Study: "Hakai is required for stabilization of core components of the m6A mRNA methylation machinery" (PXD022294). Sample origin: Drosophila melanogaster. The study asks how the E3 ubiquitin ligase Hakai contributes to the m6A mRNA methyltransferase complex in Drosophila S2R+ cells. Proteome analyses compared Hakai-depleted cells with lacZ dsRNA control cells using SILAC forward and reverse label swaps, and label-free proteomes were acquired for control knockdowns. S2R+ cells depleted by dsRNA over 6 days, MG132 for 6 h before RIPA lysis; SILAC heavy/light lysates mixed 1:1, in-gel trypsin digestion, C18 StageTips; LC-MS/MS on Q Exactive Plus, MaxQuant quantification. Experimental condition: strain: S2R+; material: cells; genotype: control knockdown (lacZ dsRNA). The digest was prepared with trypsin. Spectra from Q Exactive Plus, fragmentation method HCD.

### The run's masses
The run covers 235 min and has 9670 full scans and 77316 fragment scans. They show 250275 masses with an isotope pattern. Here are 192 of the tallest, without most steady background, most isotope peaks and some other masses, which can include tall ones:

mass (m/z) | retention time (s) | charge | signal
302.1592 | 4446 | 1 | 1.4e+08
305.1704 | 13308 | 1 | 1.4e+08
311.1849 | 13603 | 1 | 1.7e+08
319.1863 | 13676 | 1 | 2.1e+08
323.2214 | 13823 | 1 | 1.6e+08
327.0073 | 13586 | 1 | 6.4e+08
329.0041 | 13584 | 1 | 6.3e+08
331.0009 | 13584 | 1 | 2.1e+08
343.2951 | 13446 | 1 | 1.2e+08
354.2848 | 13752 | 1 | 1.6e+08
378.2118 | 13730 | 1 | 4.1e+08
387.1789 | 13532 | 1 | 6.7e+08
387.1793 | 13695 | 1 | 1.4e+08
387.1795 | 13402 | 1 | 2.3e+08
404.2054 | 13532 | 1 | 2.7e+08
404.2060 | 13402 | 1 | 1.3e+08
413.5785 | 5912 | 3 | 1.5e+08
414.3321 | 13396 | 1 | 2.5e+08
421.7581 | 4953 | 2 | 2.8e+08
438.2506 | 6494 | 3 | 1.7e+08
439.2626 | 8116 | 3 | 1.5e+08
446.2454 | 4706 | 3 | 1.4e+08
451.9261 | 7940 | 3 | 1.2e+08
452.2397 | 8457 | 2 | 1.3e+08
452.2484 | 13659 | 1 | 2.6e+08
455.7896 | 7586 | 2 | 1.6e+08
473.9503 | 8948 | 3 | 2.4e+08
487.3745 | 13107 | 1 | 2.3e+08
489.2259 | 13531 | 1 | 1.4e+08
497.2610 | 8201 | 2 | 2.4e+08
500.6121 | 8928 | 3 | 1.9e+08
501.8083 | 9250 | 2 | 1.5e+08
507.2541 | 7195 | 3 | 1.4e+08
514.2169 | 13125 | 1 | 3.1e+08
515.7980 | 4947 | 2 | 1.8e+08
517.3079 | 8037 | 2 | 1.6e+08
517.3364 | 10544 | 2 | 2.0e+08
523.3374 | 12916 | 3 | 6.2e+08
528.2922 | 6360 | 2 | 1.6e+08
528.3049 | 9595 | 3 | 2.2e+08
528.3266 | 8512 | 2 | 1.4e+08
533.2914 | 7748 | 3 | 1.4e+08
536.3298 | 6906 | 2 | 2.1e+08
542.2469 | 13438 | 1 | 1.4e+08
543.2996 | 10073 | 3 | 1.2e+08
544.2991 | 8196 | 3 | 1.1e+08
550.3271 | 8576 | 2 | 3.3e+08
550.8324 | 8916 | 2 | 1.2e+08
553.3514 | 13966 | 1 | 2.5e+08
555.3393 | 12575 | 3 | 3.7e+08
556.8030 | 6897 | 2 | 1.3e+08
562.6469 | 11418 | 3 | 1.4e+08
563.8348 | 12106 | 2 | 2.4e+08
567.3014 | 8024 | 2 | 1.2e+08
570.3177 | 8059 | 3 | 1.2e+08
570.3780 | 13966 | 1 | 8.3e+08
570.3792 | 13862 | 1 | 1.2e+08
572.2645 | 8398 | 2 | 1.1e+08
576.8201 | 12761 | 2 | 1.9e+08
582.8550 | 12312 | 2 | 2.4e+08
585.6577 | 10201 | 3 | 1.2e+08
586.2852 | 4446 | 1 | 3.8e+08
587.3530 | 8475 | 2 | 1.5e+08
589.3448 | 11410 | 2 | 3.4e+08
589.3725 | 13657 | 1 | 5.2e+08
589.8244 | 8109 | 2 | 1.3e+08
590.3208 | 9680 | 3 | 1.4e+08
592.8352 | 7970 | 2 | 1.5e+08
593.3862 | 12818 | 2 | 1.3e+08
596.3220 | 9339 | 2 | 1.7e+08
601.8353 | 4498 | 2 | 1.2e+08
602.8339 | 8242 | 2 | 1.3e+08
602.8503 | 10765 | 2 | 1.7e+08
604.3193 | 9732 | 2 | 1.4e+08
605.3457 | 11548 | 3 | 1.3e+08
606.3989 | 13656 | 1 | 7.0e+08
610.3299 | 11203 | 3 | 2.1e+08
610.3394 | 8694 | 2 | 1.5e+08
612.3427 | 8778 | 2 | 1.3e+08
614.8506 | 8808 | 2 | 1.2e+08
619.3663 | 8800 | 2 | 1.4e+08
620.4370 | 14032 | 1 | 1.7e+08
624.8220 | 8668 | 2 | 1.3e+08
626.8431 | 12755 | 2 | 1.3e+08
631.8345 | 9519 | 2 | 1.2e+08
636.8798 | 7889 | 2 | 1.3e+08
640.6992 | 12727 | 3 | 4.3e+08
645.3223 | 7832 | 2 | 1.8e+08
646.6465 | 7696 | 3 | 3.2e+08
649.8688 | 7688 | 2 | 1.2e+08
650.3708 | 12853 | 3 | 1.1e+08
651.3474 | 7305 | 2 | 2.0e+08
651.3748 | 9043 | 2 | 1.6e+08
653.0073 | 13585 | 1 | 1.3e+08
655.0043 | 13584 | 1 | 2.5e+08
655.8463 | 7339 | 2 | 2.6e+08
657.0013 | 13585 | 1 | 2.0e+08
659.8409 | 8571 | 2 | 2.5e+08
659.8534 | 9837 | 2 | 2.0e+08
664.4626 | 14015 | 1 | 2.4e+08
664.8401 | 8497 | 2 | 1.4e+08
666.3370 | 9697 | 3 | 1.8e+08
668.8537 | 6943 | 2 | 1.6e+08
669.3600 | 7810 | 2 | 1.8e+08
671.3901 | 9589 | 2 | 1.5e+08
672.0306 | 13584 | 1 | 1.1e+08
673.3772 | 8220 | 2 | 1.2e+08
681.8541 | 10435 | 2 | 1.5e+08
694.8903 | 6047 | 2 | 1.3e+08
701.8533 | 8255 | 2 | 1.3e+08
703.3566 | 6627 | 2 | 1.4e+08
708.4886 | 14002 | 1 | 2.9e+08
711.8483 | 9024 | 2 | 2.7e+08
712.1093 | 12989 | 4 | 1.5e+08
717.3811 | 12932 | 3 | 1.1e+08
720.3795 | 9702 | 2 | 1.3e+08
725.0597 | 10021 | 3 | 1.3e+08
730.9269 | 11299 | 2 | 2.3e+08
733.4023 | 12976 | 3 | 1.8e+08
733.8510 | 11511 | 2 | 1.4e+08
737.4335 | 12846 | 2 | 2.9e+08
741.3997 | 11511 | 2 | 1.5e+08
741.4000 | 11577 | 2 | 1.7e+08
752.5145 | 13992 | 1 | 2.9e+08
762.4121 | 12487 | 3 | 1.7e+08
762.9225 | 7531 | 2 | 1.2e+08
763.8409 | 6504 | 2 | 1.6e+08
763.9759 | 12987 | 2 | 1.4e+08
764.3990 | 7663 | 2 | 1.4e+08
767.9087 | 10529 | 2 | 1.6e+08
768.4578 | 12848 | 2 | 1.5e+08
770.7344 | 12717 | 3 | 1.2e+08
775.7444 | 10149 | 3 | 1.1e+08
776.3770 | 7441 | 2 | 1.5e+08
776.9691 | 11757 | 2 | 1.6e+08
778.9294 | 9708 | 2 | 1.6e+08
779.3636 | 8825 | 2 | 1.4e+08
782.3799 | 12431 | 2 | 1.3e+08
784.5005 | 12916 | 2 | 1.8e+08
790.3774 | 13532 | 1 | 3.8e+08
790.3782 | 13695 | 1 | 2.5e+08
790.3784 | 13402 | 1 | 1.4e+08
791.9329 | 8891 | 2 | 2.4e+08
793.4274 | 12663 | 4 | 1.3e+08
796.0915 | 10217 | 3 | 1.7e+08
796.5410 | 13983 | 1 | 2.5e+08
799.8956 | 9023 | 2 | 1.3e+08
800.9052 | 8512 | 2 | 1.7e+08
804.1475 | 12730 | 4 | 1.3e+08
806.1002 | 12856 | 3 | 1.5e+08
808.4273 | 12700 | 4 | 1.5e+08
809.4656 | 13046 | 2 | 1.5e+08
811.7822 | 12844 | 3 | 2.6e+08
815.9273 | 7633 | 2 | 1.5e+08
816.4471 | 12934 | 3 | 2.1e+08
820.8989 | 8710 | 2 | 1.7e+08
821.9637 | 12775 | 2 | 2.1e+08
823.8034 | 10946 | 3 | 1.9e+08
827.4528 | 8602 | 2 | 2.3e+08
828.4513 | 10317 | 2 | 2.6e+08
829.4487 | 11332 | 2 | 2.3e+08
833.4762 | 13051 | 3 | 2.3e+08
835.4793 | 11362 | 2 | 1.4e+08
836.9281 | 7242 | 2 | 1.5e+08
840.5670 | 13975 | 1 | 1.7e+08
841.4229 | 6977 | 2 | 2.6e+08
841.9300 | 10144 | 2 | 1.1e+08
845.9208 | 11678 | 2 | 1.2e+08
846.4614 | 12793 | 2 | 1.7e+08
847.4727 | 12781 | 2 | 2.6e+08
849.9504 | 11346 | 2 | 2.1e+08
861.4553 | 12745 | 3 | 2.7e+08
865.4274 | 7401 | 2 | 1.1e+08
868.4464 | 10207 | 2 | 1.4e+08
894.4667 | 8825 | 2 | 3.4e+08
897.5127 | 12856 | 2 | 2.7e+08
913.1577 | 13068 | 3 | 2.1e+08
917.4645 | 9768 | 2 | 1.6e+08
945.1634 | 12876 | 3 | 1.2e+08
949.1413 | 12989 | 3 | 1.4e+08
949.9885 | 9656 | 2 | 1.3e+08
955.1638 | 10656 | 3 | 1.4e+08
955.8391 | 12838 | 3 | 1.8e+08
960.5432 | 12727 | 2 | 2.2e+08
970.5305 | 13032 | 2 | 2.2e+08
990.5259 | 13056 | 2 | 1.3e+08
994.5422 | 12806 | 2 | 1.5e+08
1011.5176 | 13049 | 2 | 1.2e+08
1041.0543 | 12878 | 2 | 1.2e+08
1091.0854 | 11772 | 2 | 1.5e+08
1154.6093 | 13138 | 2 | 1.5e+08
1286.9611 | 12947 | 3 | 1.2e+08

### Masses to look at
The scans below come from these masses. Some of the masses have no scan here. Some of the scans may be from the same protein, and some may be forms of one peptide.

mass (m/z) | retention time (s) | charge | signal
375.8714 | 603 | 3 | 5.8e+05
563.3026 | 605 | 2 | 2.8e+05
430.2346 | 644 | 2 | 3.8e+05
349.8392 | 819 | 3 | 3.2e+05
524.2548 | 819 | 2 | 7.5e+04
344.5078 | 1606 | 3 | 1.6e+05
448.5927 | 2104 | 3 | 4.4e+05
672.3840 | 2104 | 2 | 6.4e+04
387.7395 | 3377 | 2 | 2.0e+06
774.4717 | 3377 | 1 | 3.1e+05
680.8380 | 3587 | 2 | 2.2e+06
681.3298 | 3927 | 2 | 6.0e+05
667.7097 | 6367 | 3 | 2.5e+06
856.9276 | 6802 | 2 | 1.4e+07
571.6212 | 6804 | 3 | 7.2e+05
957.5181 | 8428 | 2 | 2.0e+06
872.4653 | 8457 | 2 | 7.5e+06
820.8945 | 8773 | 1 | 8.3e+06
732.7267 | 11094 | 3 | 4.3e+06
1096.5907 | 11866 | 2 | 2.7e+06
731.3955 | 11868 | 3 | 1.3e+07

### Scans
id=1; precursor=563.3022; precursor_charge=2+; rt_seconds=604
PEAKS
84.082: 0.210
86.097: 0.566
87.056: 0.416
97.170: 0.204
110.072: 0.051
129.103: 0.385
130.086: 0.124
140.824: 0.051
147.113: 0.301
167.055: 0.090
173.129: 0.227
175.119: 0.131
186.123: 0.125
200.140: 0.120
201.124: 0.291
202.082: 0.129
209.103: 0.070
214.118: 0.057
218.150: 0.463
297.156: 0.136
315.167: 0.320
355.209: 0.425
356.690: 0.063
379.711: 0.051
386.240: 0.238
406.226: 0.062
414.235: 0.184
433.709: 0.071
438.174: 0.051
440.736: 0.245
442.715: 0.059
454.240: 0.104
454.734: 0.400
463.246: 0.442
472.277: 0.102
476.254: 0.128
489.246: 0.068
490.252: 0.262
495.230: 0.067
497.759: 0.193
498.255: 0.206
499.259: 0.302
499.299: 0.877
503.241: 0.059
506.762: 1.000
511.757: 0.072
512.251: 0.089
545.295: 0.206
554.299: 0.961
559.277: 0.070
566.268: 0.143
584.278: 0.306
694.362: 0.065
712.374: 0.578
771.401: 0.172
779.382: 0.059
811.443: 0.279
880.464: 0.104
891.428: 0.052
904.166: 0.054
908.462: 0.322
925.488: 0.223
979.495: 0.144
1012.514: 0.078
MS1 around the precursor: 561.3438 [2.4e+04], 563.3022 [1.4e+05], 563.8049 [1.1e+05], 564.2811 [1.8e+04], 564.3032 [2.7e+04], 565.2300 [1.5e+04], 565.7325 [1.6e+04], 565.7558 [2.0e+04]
Assignment: LSNVKNDHAK (0.99)
From: Ribosome quality control complex subunit NEMF homolog (Clbn, Q9VBX1)
Assignments:
  84.082 imm K-NH3
  86.097 imm L/I
  87.056 imm N
  110.072 imm H
  129.103 y1-H2O
  130.086 y1-NH3
  147.113 y1
  173.129 a2
  186.123 internal NV-CO
  200.140 y2-H2O
  201.124 b2
  202.082 internal SN
  209.103 internal HA
  214.118 internal NV
  218.150 y2
  297.156 b3-H2O
  315.167 b3
  355.209 y3
  356.690 y6++
  386.240 a4
  406.226 y7++
  414.235 b4
  438.174 internal NDHA
  454.240 y8-H2O++
  454.734 b8++
  463.246 y8++
  490.252 b9++
  495.230 internal KNDH
  497.759 y9-H2O++
  498.255 y9-NH3++
  506.762 y9++
  554.299 precursor-H2O++
  566.268 y5-H2O
  584.278 y5
  694.362 y6-H2O
  712.374 y6
  771.401 b7
  811.443 y7
  880.464 a8
  891.428 b8-NH3
  908.462 b8
  925.488 y8
  979.495 b9
  1012.514 y9

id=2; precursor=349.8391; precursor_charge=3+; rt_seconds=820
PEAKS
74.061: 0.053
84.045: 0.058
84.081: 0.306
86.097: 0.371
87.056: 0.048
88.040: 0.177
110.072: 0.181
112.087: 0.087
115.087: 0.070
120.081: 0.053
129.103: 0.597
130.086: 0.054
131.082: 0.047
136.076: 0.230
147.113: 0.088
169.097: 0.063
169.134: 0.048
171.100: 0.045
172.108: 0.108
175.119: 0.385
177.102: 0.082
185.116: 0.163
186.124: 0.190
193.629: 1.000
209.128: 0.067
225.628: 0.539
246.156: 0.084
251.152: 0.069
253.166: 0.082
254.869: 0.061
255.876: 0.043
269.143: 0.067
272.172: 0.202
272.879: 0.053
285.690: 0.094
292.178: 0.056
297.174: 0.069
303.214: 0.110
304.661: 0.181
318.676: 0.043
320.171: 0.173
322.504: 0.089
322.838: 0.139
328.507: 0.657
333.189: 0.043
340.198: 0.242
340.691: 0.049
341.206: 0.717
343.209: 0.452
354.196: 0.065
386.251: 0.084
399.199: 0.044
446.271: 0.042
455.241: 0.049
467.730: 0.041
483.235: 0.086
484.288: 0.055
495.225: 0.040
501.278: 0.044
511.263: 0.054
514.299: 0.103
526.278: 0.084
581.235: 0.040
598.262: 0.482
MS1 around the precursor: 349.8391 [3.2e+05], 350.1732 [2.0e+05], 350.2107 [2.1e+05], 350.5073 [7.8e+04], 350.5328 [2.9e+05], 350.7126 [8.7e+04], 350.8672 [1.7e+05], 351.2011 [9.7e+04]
Assignment: RYYDM(+15.99)KR (0.99)
From: Ribosome quality control complex subunit NEMF homolog (Clbn, Q9VBX1)
Assignments:
  84.081 imm K-NH3
  88.040 imm D
  112.087 imm R-NH3
  136.076 imm Y
  175.119 y1
  193.629 y3-CH4SO++
  225.628 y3++
  292.178 a2
  303.214 y2
  320.171 b2
  328.507 precursor-CH4SO+++
  386.251 y3-CH4SO
  455.241 a3
  483.235 b3
  501.278 y4-CH4SO
  581.235 b4-NH3
  598.262 b4

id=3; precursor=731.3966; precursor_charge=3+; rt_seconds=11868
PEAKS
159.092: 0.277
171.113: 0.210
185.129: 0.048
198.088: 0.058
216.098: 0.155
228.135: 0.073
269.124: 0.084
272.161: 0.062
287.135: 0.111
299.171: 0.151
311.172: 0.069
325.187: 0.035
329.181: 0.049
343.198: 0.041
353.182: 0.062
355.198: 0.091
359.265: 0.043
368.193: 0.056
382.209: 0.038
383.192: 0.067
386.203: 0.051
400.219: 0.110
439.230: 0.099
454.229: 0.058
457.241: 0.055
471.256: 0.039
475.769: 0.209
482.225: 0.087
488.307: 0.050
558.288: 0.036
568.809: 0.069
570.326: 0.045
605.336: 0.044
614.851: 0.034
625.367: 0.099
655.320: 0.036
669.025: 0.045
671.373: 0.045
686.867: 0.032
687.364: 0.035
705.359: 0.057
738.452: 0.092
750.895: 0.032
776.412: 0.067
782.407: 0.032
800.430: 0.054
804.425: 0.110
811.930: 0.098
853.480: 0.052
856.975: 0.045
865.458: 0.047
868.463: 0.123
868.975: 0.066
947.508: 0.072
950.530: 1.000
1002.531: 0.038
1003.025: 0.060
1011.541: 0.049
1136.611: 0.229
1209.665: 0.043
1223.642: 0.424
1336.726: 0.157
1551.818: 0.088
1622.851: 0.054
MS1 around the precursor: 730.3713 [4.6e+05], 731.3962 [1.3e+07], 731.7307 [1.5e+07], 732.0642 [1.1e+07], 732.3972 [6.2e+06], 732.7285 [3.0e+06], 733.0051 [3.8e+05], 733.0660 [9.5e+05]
Assignment: AVQSAIASQLSWPDIHELVK (0.99)
From: Ribosome quality control complex subunit NEMF homolog (Clbn, Q9VBX1)
Assignments:
  159.092 imm W
  171.113 b2
  185.129 internal AI
  198.088 internal QS-H2O
  216.098 internal QS
  228.135 internal VQ
  269.124 internal QSA-H2O
  272.161 internal SAI
  287.135 internal QSA
  299.171 b3
  311.172 internal SQL-H2O
  329.181 internal SQL
  343.198 internal SAIA
  359.265 y3
  368.193 b4-H2O
  386.203 b4
  400.219 internal QSAI
  439.230 b5-H2O
  457.241 b5
  475.769 y8++
  488.307 y4
  568.809 y9++
  570.326 b6
  625.367 y5
  705.359 internal PDIHEL
  738.452 y6
  776.412 y13++
  811.930 y14++
  853.480 y7
  947.508 y17++
  950.530 y8
  1002.531 y18-H2O++
  1003.025 y18-NH3++
  1011.541 y18++
  1136.611 y9
  1223.642 y10
  1336.726 y11
  1551.818 y13
  1622.851 y14

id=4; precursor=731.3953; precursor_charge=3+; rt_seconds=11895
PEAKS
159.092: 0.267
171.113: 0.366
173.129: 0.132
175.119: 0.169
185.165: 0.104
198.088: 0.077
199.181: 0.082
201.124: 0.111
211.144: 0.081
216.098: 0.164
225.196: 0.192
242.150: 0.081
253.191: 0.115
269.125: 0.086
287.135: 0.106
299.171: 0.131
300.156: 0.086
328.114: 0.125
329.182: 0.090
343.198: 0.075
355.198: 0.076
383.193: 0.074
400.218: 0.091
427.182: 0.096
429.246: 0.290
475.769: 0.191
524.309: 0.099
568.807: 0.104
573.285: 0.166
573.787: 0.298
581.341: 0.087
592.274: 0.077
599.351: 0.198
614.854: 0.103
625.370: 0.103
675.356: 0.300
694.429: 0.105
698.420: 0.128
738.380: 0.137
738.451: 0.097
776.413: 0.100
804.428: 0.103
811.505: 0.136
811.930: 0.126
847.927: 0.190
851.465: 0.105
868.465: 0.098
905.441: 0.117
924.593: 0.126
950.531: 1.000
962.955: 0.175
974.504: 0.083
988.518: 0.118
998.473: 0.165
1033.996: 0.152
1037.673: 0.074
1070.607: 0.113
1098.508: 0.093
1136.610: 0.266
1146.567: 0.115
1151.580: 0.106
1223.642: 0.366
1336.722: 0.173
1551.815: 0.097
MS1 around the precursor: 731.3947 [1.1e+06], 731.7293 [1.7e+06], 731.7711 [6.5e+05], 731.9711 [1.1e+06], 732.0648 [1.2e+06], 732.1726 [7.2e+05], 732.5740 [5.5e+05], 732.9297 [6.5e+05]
Same precursor as scan 3 and at about the same time. Recurring here: scan 3's y8++, y9, y9++, y10, y11, y13, y13++ and y14++.
Assignment: AVQSAIASQLSWPDIHELVK (0.99)
From: Ribosome quality control complex subunit NEMF homolog (Clbn, Q9VBX1)
Assignments:
  159.092 imm W
  171.113 b2
  269.125 internal QSA-H2O
  287.135 internal QSA
  299.171 b3
  329.182 internal SQL
  343.198 internal SAIA
  400.218 internal QSAI
  475.769 y8++
  568.807 y9++
  592.274 internal PDIHE
  625.370 y5
  738.451 y6
  776.413 y13++
  811.930 y14++
  868.465 y15++
  950.531 y8
  1136.610 y9
  1223.642 y10
  1336.722 y11
  1551.815 y13

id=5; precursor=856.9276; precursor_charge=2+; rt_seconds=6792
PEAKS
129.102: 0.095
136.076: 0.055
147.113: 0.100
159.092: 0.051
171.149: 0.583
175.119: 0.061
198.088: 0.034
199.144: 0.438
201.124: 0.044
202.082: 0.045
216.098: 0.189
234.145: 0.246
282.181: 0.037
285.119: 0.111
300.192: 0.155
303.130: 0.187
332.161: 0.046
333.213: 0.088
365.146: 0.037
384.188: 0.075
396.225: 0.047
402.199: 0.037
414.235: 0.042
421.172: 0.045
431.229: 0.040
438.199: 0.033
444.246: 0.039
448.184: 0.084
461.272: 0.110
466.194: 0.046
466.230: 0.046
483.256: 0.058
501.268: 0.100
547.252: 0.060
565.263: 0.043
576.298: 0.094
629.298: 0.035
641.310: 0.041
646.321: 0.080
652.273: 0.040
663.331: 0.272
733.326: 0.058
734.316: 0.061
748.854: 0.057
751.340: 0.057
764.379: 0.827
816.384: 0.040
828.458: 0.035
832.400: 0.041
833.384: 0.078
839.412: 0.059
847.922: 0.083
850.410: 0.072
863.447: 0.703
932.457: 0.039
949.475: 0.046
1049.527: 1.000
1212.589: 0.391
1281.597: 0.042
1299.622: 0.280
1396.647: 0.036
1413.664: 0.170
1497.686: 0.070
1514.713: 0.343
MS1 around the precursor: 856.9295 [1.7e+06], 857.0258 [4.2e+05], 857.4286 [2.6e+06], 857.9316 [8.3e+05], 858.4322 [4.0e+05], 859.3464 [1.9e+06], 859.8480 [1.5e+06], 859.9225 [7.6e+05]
Assignment: VVTNSYWVTSDQVSK (0.99)
From: Ribosome quality control complex subunit NEMF homolog (Clbn, Q9VBX1)
Assignments:
  129.102 y1-H2O
  136.076 imm Y
  147.113 y1
  159.092 imm W
  171.149 a2
  198.088 internal TN-H2O
  199.144 b2
  201.124 internal VT
  202.082 internal NS
  216.098 internal TN
  234.145 y2
  282.181 b3-H2O
  285.119 internal TNS-H2O
  300.192 b3
  303.130 internal TNS
  333.213 y3
  365.146 internal NSY
  396.225 b4-H2O
  402.199 internal VTNS
  414.235 b4
  444.246 y4-NH3
  461.272 y4
  466.194 internal TNSY
  483.256 b5-H2O
  501.268 b5
  576.298 y5
  641.310 y11-H2O++
  646.321 b6-H2O
  663.331 y6
  748.854 y13-H2O++
  764.379 y7
  832.400 b7-H2O
  833.384 b7-NH3
  847.922 precursor-H2O++
  850.410 b7
  863.447 y8
  932.457 b8-NH3
  949.475 b8
  1049.527 y9
  1212.589 y10
  1299.622 y11
  1396.647 y12-NH3
  1413.664 y12
  1497.686 y13-NH3
  1514.713 y13

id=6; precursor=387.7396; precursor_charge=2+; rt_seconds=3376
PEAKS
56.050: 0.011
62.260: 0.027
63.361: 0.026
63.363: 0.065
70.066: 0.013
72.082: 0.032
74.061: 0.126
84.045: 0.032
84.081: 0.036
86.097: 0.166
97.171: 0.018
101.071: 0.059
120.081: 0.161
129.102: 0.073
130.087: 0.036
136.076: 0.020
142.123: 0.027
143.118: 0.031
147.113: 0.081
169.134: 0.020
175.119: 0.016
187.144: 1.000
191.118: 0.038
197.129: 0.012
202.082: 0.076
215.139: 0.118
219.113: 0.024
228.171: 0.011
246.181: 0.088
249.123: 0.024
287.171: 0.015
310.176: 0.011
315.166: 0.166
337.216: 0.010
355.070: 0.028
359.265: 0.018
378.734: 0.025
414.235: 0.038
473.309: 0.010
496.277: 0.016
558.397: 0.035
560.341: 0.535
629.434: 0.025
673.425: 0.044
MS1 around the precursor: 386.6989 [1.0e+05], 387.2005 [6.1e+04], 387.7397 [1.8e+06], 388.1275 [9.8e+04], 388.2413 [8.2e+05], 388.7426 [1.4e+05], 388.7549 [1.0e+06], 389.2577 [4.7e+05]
Assignment: TISNIVK (0.99)
From: Ribosome quality control complex subunit NEMF homolog (Clbn, Q9VBX1)
Assignments:
  72.082 imm V
  74.061 a1
  84.081 imm K-NH3
  86.097 imm L/I
  129.102 y1-H2O
  130.087 y1-NH3
  147.113 y1
  187.144 a2
  197.129 b2-H2O
  202.082 internal SN
  215.139 b2
  228.171 y2-H2O
  246.181 y2
  315.166 internal ISN
  337.216 y6++
  359.265 y3
  378.734 precursor-H2O++
  414.235 internal SNIV
  473.309 y4
  560.341 y5
  673.425 y6

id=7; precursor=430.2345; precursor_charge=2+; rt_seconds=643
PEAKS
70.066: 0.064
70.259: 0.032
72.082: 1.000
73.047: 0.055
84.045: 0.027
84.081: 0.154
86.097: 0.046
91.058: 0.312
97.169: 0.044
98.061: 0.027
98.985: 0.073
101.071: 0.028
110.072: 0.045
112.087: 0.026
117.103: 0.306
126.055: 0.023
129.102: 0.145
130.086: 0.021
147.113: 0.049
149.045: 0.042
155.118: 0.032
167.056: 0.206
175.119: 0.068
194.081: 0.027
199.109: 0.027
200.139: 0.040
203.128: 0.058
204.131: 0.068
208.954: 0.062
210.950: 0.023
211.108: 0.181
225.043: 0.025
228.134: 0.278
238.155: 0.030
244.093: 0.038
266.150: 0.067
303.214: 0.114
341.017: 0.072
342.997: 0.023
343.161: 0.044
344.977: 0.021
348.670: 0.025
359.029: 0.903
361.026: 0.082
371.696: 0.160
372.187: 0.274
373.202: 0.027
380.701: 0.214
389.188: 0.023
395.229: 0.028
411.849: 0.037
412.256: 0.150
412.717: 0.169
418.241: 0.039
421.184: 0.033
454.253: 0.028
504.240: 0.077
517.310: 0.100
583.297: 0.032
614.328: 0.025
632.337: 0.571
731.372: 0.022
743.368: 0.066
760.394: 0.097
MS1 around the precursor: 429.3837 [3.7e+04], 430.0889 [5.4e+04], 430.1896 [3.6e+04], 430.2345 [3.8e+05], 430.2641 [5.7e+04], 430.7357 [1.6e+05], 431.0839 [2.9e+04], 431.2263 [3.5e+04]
Assignment: VQDVDRK (0.99)
From: Ribosome quality control complex subunit NEMF homolog (Clbn, Q9VBX1)
Assignments:
  72.082 imm V
  84.045 imm Q-NH3
  84.081 imm K-NH3
  101.071 imm Q
  112.087 imm R-NH3
  129.102 y1-H2O
  130.086 y1-NH3
  147.113 y1
  200.139 a2
  211.108 b2-NH3
  228.134 b2
  244.093 internal QD
  303.214 y2
  343.161 b3
  348.670 b6-NH3++
  371.696 y6-H2O++
  372.187 y6-NH3++
  380.701 y6++
  418.241 y3
  517.310 y4
  614.328 y5-H2O
  632.337 y5
  743.368 y6-NH3
  760.394 y6

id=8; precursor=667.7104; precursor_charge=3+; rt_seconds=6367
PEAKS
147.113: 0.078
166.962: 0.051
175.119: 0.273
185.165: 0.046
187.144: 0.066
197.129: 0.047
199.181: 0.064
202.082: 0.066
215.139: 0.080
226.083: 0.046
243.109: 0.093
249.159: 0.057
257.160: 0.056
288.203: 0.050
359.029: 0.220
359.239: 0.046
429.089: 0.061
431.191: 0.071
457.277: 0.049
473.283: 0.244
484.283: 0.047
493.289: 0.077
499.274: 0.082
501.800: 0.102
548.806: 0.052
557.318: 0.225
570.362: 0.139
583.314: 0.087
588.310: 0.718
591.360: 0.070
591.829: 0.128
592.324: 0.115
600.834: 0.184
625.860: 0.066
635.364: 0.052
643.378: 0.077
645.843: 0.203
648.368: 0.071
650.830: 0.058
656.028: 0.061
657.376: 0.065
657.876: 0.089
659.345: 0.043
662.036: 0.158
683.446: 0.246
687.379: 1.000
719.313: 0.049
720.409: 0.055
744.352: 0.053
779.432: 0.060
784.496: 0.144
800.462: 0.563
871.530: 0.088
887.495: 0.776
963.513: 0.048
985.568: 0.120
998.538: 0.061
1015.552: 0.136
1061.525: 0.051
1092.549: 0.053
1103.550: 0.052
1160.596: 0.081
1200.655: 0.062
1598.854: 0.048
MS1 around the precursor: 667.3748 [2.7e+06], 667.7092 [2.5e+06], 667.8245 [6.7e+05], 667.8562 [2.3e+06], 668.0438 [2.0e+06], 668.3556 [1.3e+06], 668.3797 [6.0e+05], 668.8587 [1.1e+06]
Assignment: KKAELITSNQSLVDNAIR at M+1 (0.99)
From: Ribosome quality control complex subunit NEMF homolog (Clbn, Q9VBX1)
Assignments:
  175.119 y1
  187.144 internal IT-CO
  197.129 internal IT-H2O
  202.082 internal SN
  215.139 internal IT
  243.109 internal NQ
  288.203 y2
  359.239 y3
  431.191 internal TSNQ
  457.277 b4
  473.283 y4
  484.283 b9-H2O++
  493.289 b9++
  499.274 y9-H2O++
  548.806 b10-NH3++
  557.318 b10++
  570.362 b5
  588.310 y5
  591.829 b11-H2O++
  592.324 b11-NH3++
  600.834 b11++
  648.368 b12-H2O++
  650.830 y12-NH3++
  657.376 b12++
  657.876 b12++ 13C
  659.345 y12++
  683.446 b6
  687.379 y6
  784.496 b7
  800.462 y7
  871.530 b8
  887.495 y8
  985.568 b9
  1015.552 y9
  1200.655 b11

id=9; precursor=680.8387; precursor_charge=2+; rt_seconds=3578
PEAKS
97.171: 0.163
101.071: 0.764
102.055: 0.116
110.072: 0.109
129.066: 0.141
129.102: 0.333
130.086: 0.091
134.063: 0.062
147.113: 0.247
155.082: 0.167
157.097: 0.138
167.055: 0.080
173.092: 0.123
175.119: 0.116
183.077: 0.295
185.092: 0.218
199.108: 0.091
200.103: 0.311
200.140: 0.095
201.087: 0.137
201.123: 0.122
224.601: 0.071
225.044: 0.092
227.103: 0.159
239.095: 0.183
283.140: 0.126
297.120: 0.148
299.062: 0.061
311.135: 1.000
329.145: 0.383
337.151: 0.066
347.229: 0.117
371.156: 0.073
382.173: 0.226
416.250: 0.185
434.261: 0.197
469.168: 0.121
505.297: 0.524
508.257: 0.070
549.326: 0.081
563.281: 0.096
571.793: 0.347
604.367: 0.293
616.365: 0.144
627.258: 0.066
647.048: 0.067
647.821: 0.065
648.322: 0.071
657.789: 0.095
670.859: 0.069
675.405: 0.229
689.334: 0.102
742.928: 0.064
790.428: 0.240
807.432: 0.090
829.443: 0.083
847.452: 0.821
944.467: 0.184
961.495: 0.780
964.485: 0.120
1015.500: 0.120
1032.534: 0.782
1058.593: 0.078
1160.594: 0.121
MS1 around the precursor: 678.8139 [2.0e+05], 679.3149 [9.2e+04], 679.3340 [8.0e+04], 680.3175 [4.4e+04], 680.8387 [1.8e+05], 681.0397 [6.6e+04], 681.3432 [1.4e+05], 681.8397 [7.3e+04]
Assignment: EAQANGDAVASSIK (0.99)
From: Ribosome quality control complex subunit NEMF homolog (Clbn, Q9VBX1)
Assignments:
  101.071 imm Q
  102.055 a1
  129.102 y1-H2O
  130.086 y1-NH3
  147.113 y1
  173.092 a2
  183.077 b2-H2O
  200.103 internal AQ
  201.087 b2
  201.123 internal SI
  311.135 b3-H2O
  329.145 b3
  347.229 y3
  382.173 b4-H2O
  416.250 y4-H2O
  434.261 y4
  505.297 y5
  508.257 y11-NH3++
  571.793 y12-H2O++
  604.367 y6
  675.405 y7
  790.428 y8
  829.443 y9-H2O
  847.452 y9
  944.467 y10-NH3
  961.495 y10
  1015.500 y11-NH3
  1032.534 y11
  1160.594 y12

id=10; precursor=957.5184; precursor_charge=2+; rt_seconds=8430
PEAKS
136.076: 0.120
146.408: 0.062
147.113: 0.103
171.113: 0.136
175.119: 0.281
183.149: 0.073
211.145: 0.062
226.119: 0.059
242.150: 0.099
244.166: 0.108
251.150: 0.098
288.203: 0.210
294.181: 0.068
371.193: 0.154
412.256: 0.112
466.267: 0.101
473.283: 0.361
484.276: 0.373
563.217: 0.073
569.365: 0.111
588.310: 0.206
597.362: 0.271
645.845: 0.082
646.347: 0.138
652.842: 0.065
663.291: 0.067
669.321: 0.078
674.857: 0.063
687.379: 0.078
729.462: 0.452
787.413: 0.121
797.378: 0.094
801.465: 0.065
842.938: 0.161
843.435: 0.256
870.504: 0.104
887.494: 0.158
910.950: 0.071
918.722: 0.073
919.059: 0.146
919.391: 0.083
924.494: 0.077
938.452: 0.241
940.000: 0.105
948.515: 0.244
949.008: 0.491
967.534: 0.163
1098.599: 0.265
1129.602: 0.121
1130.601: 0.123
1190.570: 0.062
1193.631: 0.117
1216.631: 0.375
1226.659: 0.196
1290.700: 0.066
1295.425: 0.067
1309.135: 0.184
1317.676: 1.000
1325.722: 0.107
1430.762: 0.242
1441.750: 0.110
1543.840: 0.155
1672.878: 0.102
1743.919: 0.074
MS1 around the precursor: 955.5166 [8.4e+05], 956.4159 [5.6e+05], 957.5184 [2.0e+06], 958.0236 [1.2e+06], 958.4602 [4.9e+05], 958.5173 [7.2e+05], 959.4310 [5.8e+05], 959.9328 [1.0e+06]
Assignment: (+42.01)-KAELITSNQSLVDNAIR (0.90)
From: Ribosome quality control complex subunit NEMF homolog (Clbn, Q9VBX1)
Assignments:
  171.113 b1
  175.119 y1
  242.150 b2
  288.203 y2
  371.193 b3
  466.267 b4-H2O
  473.283 y4
  484.276 b4
  569.365 a5
  588.310 y5
  597.362 b5
  687.379 y6
  887.494 y8
  948.515 precursor-H2O++
  949.008 precursor-NH3++
  1129.602 y10
  1130.601 y10 13C
  1216.631 y11
  1317.676 y12
  1430.762 y13
  1441.750 b13
  1543.840 y14
  1672.878 y15
  1743.919 y16

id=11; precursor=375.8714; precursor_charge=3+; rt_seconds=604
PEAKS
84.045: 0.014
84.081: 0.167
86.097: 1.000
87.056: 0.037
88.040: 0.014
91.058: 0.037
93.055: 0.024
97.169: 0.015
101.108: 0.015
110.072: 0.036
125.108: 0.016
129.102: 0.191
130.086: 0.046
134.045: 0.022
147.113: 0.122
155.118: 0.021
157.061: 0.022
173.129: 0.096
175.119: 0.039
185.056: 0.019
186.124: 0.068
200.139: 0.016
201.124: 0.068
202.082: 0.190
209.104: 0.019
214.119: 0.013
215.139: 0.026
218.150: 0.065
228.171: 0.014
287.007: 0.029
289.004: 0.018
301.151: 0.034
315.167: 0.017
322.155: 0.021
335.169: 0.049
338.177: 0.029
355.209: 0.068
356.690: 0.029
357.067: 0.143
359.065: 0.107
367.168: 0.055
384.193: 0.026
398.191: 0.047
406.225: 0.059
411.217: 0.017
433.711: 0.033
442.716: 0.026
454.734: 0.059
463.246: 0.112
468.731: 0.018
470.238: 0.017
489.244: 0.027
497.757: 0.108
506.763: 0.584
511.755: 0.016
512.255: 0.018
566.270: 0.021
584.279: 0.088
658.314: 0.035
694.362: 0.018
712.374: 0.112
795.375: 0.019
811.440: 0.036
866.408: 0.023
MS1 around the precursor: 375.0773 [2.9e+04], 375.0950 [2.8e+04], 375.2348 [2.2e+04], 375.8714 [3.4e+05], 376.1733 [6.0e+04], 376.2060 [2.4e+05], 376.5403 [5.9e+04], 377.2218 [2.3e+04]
Same neutral mass as scan 1, at another charge and at about the same time. The peaks in common include scan 1's y3, y5, y6, y6++, y7, y7++, y8++ and y9++.
Assignment: LSNVKNDHAK (0.99)
From: Ribosome quality control complex subunit NEMF homolog (Clbn, Q9VBX1)
Assignments:
  84.081 imm K-NH3
  86.097 imm L/I
  87.056 imm N
  88.040 imm D
  101.108 imm K
  110.072 imm H
  129.102 y1-H2O
  130.086 y1-NH3
  147.113 y1
  173.129 a2
  186.124 internal NV-CO
  200.139 y2-H2O
  201.124 b2
  202.082 internal SN
  209.104 internal HA
  214.119 internal NV
  218.150 y2
  228.171 internal VK
  301.151 internal SNV
  315.167 b3
  338.177 y9+++
  355.209 y3
  356.690 y6++
  406.225 y7++
  454.734 b8++
  463.246 y8++
  470.238 y4
  497.757 y9-H2O++
  506.763 y9++
  566.270 y5-H2O
  584.279 y5
  694.362 y6-H2O
  712.374 y6
  811.440 y7

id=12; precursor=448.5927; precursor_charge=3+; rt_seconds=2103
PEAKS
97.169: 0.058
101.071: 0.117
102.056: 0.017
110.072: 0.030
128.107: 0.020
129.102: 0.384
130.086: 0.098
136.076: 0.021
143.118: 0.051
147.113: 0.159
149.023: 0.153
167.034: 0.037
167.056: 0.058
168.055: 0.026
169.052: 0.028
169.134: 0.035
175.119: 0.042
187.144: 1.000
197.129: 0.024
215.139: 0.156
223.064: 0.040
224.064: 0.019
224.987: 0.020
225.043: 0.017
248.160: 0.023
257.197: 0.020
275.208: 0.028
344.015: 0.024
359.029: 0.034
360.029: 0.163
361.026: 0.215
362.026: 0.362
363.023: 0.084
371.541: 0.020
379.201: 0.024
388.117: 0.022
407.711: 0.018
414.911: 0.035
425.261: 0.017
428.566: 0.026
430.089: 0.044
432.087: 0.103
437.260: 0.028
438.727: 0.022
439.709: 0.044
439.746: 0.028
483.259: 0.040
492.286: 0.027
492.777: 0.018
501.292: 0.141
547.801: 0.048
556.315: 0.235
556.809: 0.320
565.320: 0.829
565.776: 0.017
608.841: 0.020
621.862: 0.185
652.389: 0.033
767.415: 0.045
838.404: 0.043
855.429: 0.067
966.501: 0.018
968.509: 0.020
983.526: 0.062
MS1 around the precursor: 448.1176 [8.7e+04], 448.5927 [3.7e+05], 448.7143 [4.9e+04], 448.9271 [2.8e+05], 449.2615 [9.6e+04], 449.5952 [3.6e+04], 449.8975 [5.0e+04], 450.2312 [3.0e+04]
Assignment: TLQQEREALKK (0.99)
From: Ribosome quality control complex subunit NEMF homolog (Clbn, Q9VBX1)
Assignments:
  101.071 imm Q
  102.056 imm E
  129.102 y1-H2O
  130.086 y1-NH3
  147.113 y1
  187.144 a2
  197.129 b2-H2O
  215.139 b2
  257.197 y2-H2O
  275.208 y2
  414.911 y10+++
  437.260 y7++
  492.286 y8-H2O++
  492.777 y8-NH3++
  501.292 y8++
  556.315 y9-H2O++
  556.809 y9-NH3++
  565.320 y9++
  621.862 y10++

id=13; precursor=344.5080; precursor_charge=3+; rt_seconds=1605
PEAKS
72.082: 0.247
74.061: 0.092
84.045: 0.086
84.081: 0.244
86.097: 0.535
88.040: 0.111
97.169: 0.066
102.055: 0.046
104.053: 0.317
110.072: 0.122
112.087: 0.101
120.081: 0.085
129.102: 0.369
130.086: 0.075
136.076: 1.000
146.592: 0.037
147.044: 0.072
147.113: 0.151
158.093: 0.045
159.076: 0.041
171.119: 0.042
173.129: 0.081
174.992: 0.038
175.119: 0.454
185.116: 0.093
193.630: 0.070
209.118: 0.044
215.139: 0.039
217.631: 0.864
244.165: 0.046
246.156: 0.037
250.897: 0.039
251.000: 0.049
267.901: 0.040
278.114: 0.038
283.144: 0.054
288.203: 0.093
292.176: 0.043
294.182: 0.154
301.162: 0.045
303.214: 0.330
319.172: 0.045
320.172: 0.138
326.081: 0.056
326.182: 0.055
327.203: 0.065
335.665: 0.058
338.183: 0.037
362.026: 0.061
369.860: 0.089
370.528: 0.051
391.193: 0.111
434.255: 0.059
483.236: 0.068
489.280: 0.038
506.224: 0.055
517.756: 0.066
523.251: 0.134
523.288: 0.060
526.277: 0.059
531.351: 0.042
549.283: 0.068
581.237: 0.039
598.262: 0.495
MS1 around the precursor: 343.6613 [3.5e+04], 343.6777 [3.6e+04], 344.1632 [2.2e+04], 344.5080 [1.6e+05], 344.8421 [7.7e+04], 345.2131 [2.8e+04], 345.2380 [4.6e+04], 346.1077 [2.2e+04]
Relative to scan 2, this peptide measures about 15.99 Da lighter. Recurring here: that scan's b2, b3, b4, y1 and y2. Moved by the same mass, divided by the ion's charge: that scan's y3++ to 217.631.
Assignment: RYYDMKR (0.99)
From: Ribosome quality control complex subunit NEMF homolog (Clbn, Q9VBX1)
Assignments:
  84.081 imm K-NH3
  88.040 imm D
  104.053 imm M
  112.087 imm R-NH3
  136.076 imm Y
  158.093 y1-NH3
  175.119 y1
  209.118 y3-NH3++
  217.631 y3++
  292.176 a2
  303.214 y2
  320.172 b2
  434.255 y3
  483.236 b3
  549.283 y4
  581.237 b4-NH3
  598.262 b4

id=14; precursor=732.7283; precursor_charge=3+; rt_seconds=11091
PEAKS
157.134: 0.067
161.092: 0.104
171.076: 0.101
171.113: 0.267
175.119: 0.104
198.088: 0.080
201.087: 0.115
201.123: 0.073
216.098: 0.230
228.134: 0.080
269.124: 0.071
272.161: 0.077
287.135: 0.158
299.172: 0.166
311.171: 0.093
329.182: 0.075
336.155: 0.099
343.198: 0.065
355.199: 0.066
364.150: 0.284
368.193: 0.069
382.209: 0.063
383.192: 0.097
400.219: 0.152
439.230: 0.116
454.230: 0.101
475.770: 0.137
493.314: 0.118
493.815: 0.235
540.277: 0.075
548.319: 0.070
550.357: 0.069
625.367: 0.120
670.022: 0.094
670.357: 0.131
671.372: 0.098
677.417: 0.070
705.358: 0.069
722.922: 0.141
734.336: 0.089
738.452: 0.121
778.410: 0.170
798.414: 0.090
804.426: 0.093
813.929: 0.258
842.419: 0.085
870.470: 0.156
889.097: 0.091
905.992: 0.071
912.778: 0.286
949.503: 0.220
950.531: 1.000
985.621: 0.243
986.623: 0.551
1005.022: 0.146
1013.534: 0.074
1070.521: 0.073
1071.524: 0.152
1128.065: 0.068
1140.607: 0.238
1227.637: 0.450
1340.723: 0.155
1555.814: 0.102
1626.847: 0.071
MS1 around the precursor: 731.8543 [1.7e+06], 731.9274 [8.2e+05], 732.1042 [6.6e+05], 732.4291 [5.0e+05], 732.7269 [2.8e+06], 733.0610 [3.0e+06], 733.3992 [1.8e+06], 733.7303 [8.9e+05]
Compared with scan 3, the neutral mass is about 4.00 Da heavier. Shared peaks include that scan's b2, b3, y5, y6, y8 and y8++. Moved by the same mass, divided by the ion's charge: that scan's y9 to 1140.607, y10 to 1227.637, y11 to 1340.723, y13 to 1555.814, y13++ to 778.410.
Assignment: AVQSAIASQLSW(+3.99)PDIHELVK (0.90)
From: Ribosome quality control complex subunit NEMF homolog (Clbn, Q9VBX1)
Assignments:
  171.113 b2
  198.088 internal QS-H2O
  201.123 internal LS
  216.098 internal QS
  228.134 internal VQ
  269.124 internal QSA-H2O
  272.161 internal SAI
  287.135 internal QSA
  299.172 b3
  311.171 internal SQL-H2O
  329.182 internal SQL
  343.198 internal SAIA
  368.193 b4-H2O
  400.219 internal QSAI
  439.230 b5-H2O
  475.770 y8++
  625.367 y5
  705.358 internal PDIHEL
  738.452 y6
  778.410 y13++
  813.929 y14++
  870.470 y15++
  905.992 y16++
  949.503 y17++
  950.531 y8
  1005.022 y18-NH3++
  1013.534 y18++
  1140.607 y9
  1227.637 y10
  1340.723 y11
  1555.814 y13
  1626.847 y14

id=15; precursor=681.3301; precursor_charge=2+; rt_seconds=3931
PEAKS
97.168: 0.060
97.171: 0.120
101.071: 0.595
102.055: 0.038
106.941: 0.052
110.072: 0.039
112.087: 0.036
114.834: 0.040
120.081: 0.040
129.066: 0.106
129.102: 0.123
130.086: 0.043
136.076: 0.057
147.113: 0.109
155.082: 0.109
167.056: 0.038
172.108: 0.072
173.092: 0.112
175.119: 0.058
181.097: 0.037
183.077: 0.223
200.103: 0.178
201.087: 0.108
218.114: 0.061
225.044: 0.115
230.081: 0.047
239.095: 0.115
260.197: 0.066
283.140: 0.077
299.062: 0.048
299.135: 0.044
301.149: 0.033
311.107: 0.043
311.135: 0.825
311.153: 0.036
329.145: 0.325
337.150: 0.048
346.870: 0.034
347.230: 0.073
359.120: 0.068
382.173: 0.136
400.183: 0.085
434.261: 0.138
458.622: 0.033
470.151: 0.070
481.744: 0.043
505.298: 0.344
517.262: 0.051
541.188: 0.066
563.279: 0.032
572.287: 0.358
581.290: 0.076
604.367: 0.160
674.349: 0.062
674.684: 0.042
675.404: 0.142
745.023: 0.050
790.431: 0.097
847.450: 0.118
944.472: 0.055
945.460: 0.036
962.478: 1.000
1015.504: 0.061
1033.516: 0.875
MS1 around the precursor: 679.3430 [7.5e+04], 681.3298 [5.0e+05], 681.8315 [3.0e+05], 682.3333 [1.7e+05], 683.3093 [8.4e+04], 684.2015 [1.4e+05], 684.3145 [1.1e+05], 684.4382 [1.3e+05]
Compared with scan 9, this peptide measures about 0.98 Da heavier. The peaks in common include scan 9's y1, y3, y4, y5, y6, y7, y8 and y9. Moved by the same mass: that scan's y10 to 962.478, y11 to 1033.516.
Assignment: EAQAN(+0.98)GDAVASSIK (0.99)
From: Ribosome quality control complex subunit NEMF homolog (Clbn, Q9VBX1)
Assignments:
  101.071 imm Q
  102.055 a1
  129.102 y1-H2O
  130.086 y1-NH3
  147.113 y1
  172.108 internal AQ-CO
  173.092 a2
  183.077 b2-H2O
  200.103 internal AQ
  201.087 b2
  260.197 y2
  301.149 a3
  311.135 b3-H2O
  329.145 b3
  347.230 y3
  359.120 internal AN(+0.98)GD
  382.173 b4-H2O
  400.183 b4
  434.261 y4
  481.744 y10++
  505.298 y5
  517.262 y11++
  572.287 y12-H2O++
  581.290 y12++
  604.367 y6
  675.404 y7
  790.431 y8
  847.450 y9
  944.472 y10-H2O
  945.460 y10-NH3
  962.478 y10
  1015.504 y11-H2O
  1033.516 y11

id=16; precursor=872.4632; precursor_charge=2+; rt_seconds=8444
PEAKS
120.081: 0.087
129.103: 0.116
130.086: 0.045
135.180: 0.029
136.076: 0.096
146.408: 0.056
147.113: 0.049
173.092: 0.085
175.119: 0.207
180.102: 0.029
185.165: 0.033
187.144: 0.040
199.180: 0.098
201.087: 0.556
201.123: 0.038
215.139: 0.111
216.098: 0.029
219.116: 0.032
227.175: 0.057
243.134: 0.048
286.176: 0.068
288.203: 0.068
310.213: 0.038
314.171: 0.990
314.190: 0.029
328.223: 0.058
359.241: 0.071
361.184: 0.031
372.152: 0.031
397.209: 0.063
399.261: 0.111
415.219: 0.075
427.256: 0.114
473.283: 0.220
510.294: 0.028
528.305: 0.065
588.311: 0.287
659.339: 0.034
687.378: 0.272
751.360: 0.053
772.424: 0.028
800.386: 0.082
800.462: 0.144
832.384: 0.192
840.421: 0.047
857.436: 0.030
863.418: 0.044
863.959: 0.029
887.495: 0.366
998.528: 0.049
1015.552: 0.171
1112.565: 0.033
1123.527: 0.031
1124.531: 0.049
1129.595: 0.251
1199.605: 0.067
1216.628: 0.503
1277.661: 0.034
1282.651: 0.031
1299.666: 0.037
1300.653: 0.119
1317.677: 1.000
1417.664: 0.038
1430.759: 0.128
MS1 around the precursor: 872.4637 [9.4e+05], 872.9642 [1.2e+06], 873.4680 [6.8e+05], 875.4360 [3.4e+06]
Compared with scan 10, the neutral mass is about 170.11 Da lighter. Recurring here: scan 10's y4, y5, y6, y8, y10, y11, y12 and y13. Moved by the same mass: that scan's b3 to 201.087 (b2 here), b4 to 314.171 (b3 here), b5 to 427.256 (b4 here).
Assignment: AELITSNQSLVDNAIR (0.99)
From: Ribosome quality control complex subunit NEMF homolog (Clbn, Q9VBX1)
Assignments:
  173.092 a2
  175.119 y1
  187.144 internal IT-CO
  199.180 internal LI-CO
  201.087 b2
  201.123 internal SL
  215.139 internal IT
  216.098 internal QS
  227.175 internal LI
  243.134 internal EL
  286.176 a3
  288.203 y2
  310.213 internal LIT-H2O
  314.171 b3
  328.223 internal LIT
  359.241 y3
  399.261 a4
  415.219 internal SLVD
  427.256 b4
  473.283 y4
  510.294 b5-H2O
  528.305 b5
  588.311 y5
  659.339 y12++
  687.378 y6
  772.424 y14++
  800.462 y7
  857.436 b8
  863.959 precursor-NH3++
  887.495 y8
  998.528 y9-NH3
  1015.552 y9
  1112.565 y10-NH3
  1129.595 y10
  1199.605 y11-NH3
  1216.628 y11
  1299.666 y12-H2O
  1300.653 y12-NH3
  1317.677 y12
  1430.759 y13

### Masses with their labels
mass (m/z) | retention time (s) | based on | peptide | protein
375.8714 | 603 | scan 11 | LSNVKNDHAK | Clbn
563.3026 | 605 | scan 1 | LSNVKNDHAK | Clbn
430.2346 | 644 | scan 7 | VQDVDRK | Clbn
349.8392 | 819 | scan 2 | RYYDM(+15.99)KR | Clbn
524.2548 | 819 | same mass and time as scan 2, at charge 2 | RYYDM(+15.99)KR | Clbn
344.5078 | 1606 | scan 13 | RYYDMKR | Clbn
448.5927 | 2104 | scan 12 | TLQQEREALKK | Clbn
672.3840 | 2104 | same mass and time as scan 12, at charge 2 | TLQQEREALKK | Clbn
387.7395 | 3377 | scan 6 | TISNIVK | Clbn
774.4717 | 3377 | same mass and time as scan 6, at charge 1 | TISNIVK | Clbn
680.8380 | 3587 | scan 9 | EAQANGDAVASSIK | Clbn
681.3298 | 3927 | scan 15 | EAQAN(+0.98)GDAVASSIK | Clbn
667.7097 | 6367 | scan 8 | KKAELITSNQSLVDNAIR at M+1 | Clbn
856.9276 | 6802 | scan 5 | VVTNSYWVTSDQVSK | Clbn
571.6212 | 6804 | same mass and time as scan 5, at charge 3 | VVTNSYWVTSDQVSK | Clbn
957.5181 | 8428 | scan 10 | (+42.01)-KAELITSNQSLVDNAIR | Clbn
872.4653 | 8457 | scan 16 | AELITSNQSLVDNAIR | Clbn
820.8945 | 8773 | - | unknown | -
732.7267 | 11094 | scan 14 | AVQSAIASQLSW(+3.99)PDIHELVK | Clbn
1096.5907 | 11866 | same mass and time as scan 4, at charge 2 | AVQSAIASQLSWPDIHELVK | Clbn
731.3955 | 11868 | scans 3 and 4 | AVQSAIASQLSWPDIHELVK | Clbn

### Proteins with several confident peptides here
- Scans 1, 2, 3, 4, 5, 6, 7, 8, 9, 10, 11, 12, 13, 14, 15 and 16: 11 peptides of Ribosome quality control complex subunit NEMF homolog (Clbn, Q9VBX1). These scans cover residues 342-362, 370-427, 474-480, 513-519 and 607-621 of its 992 residues.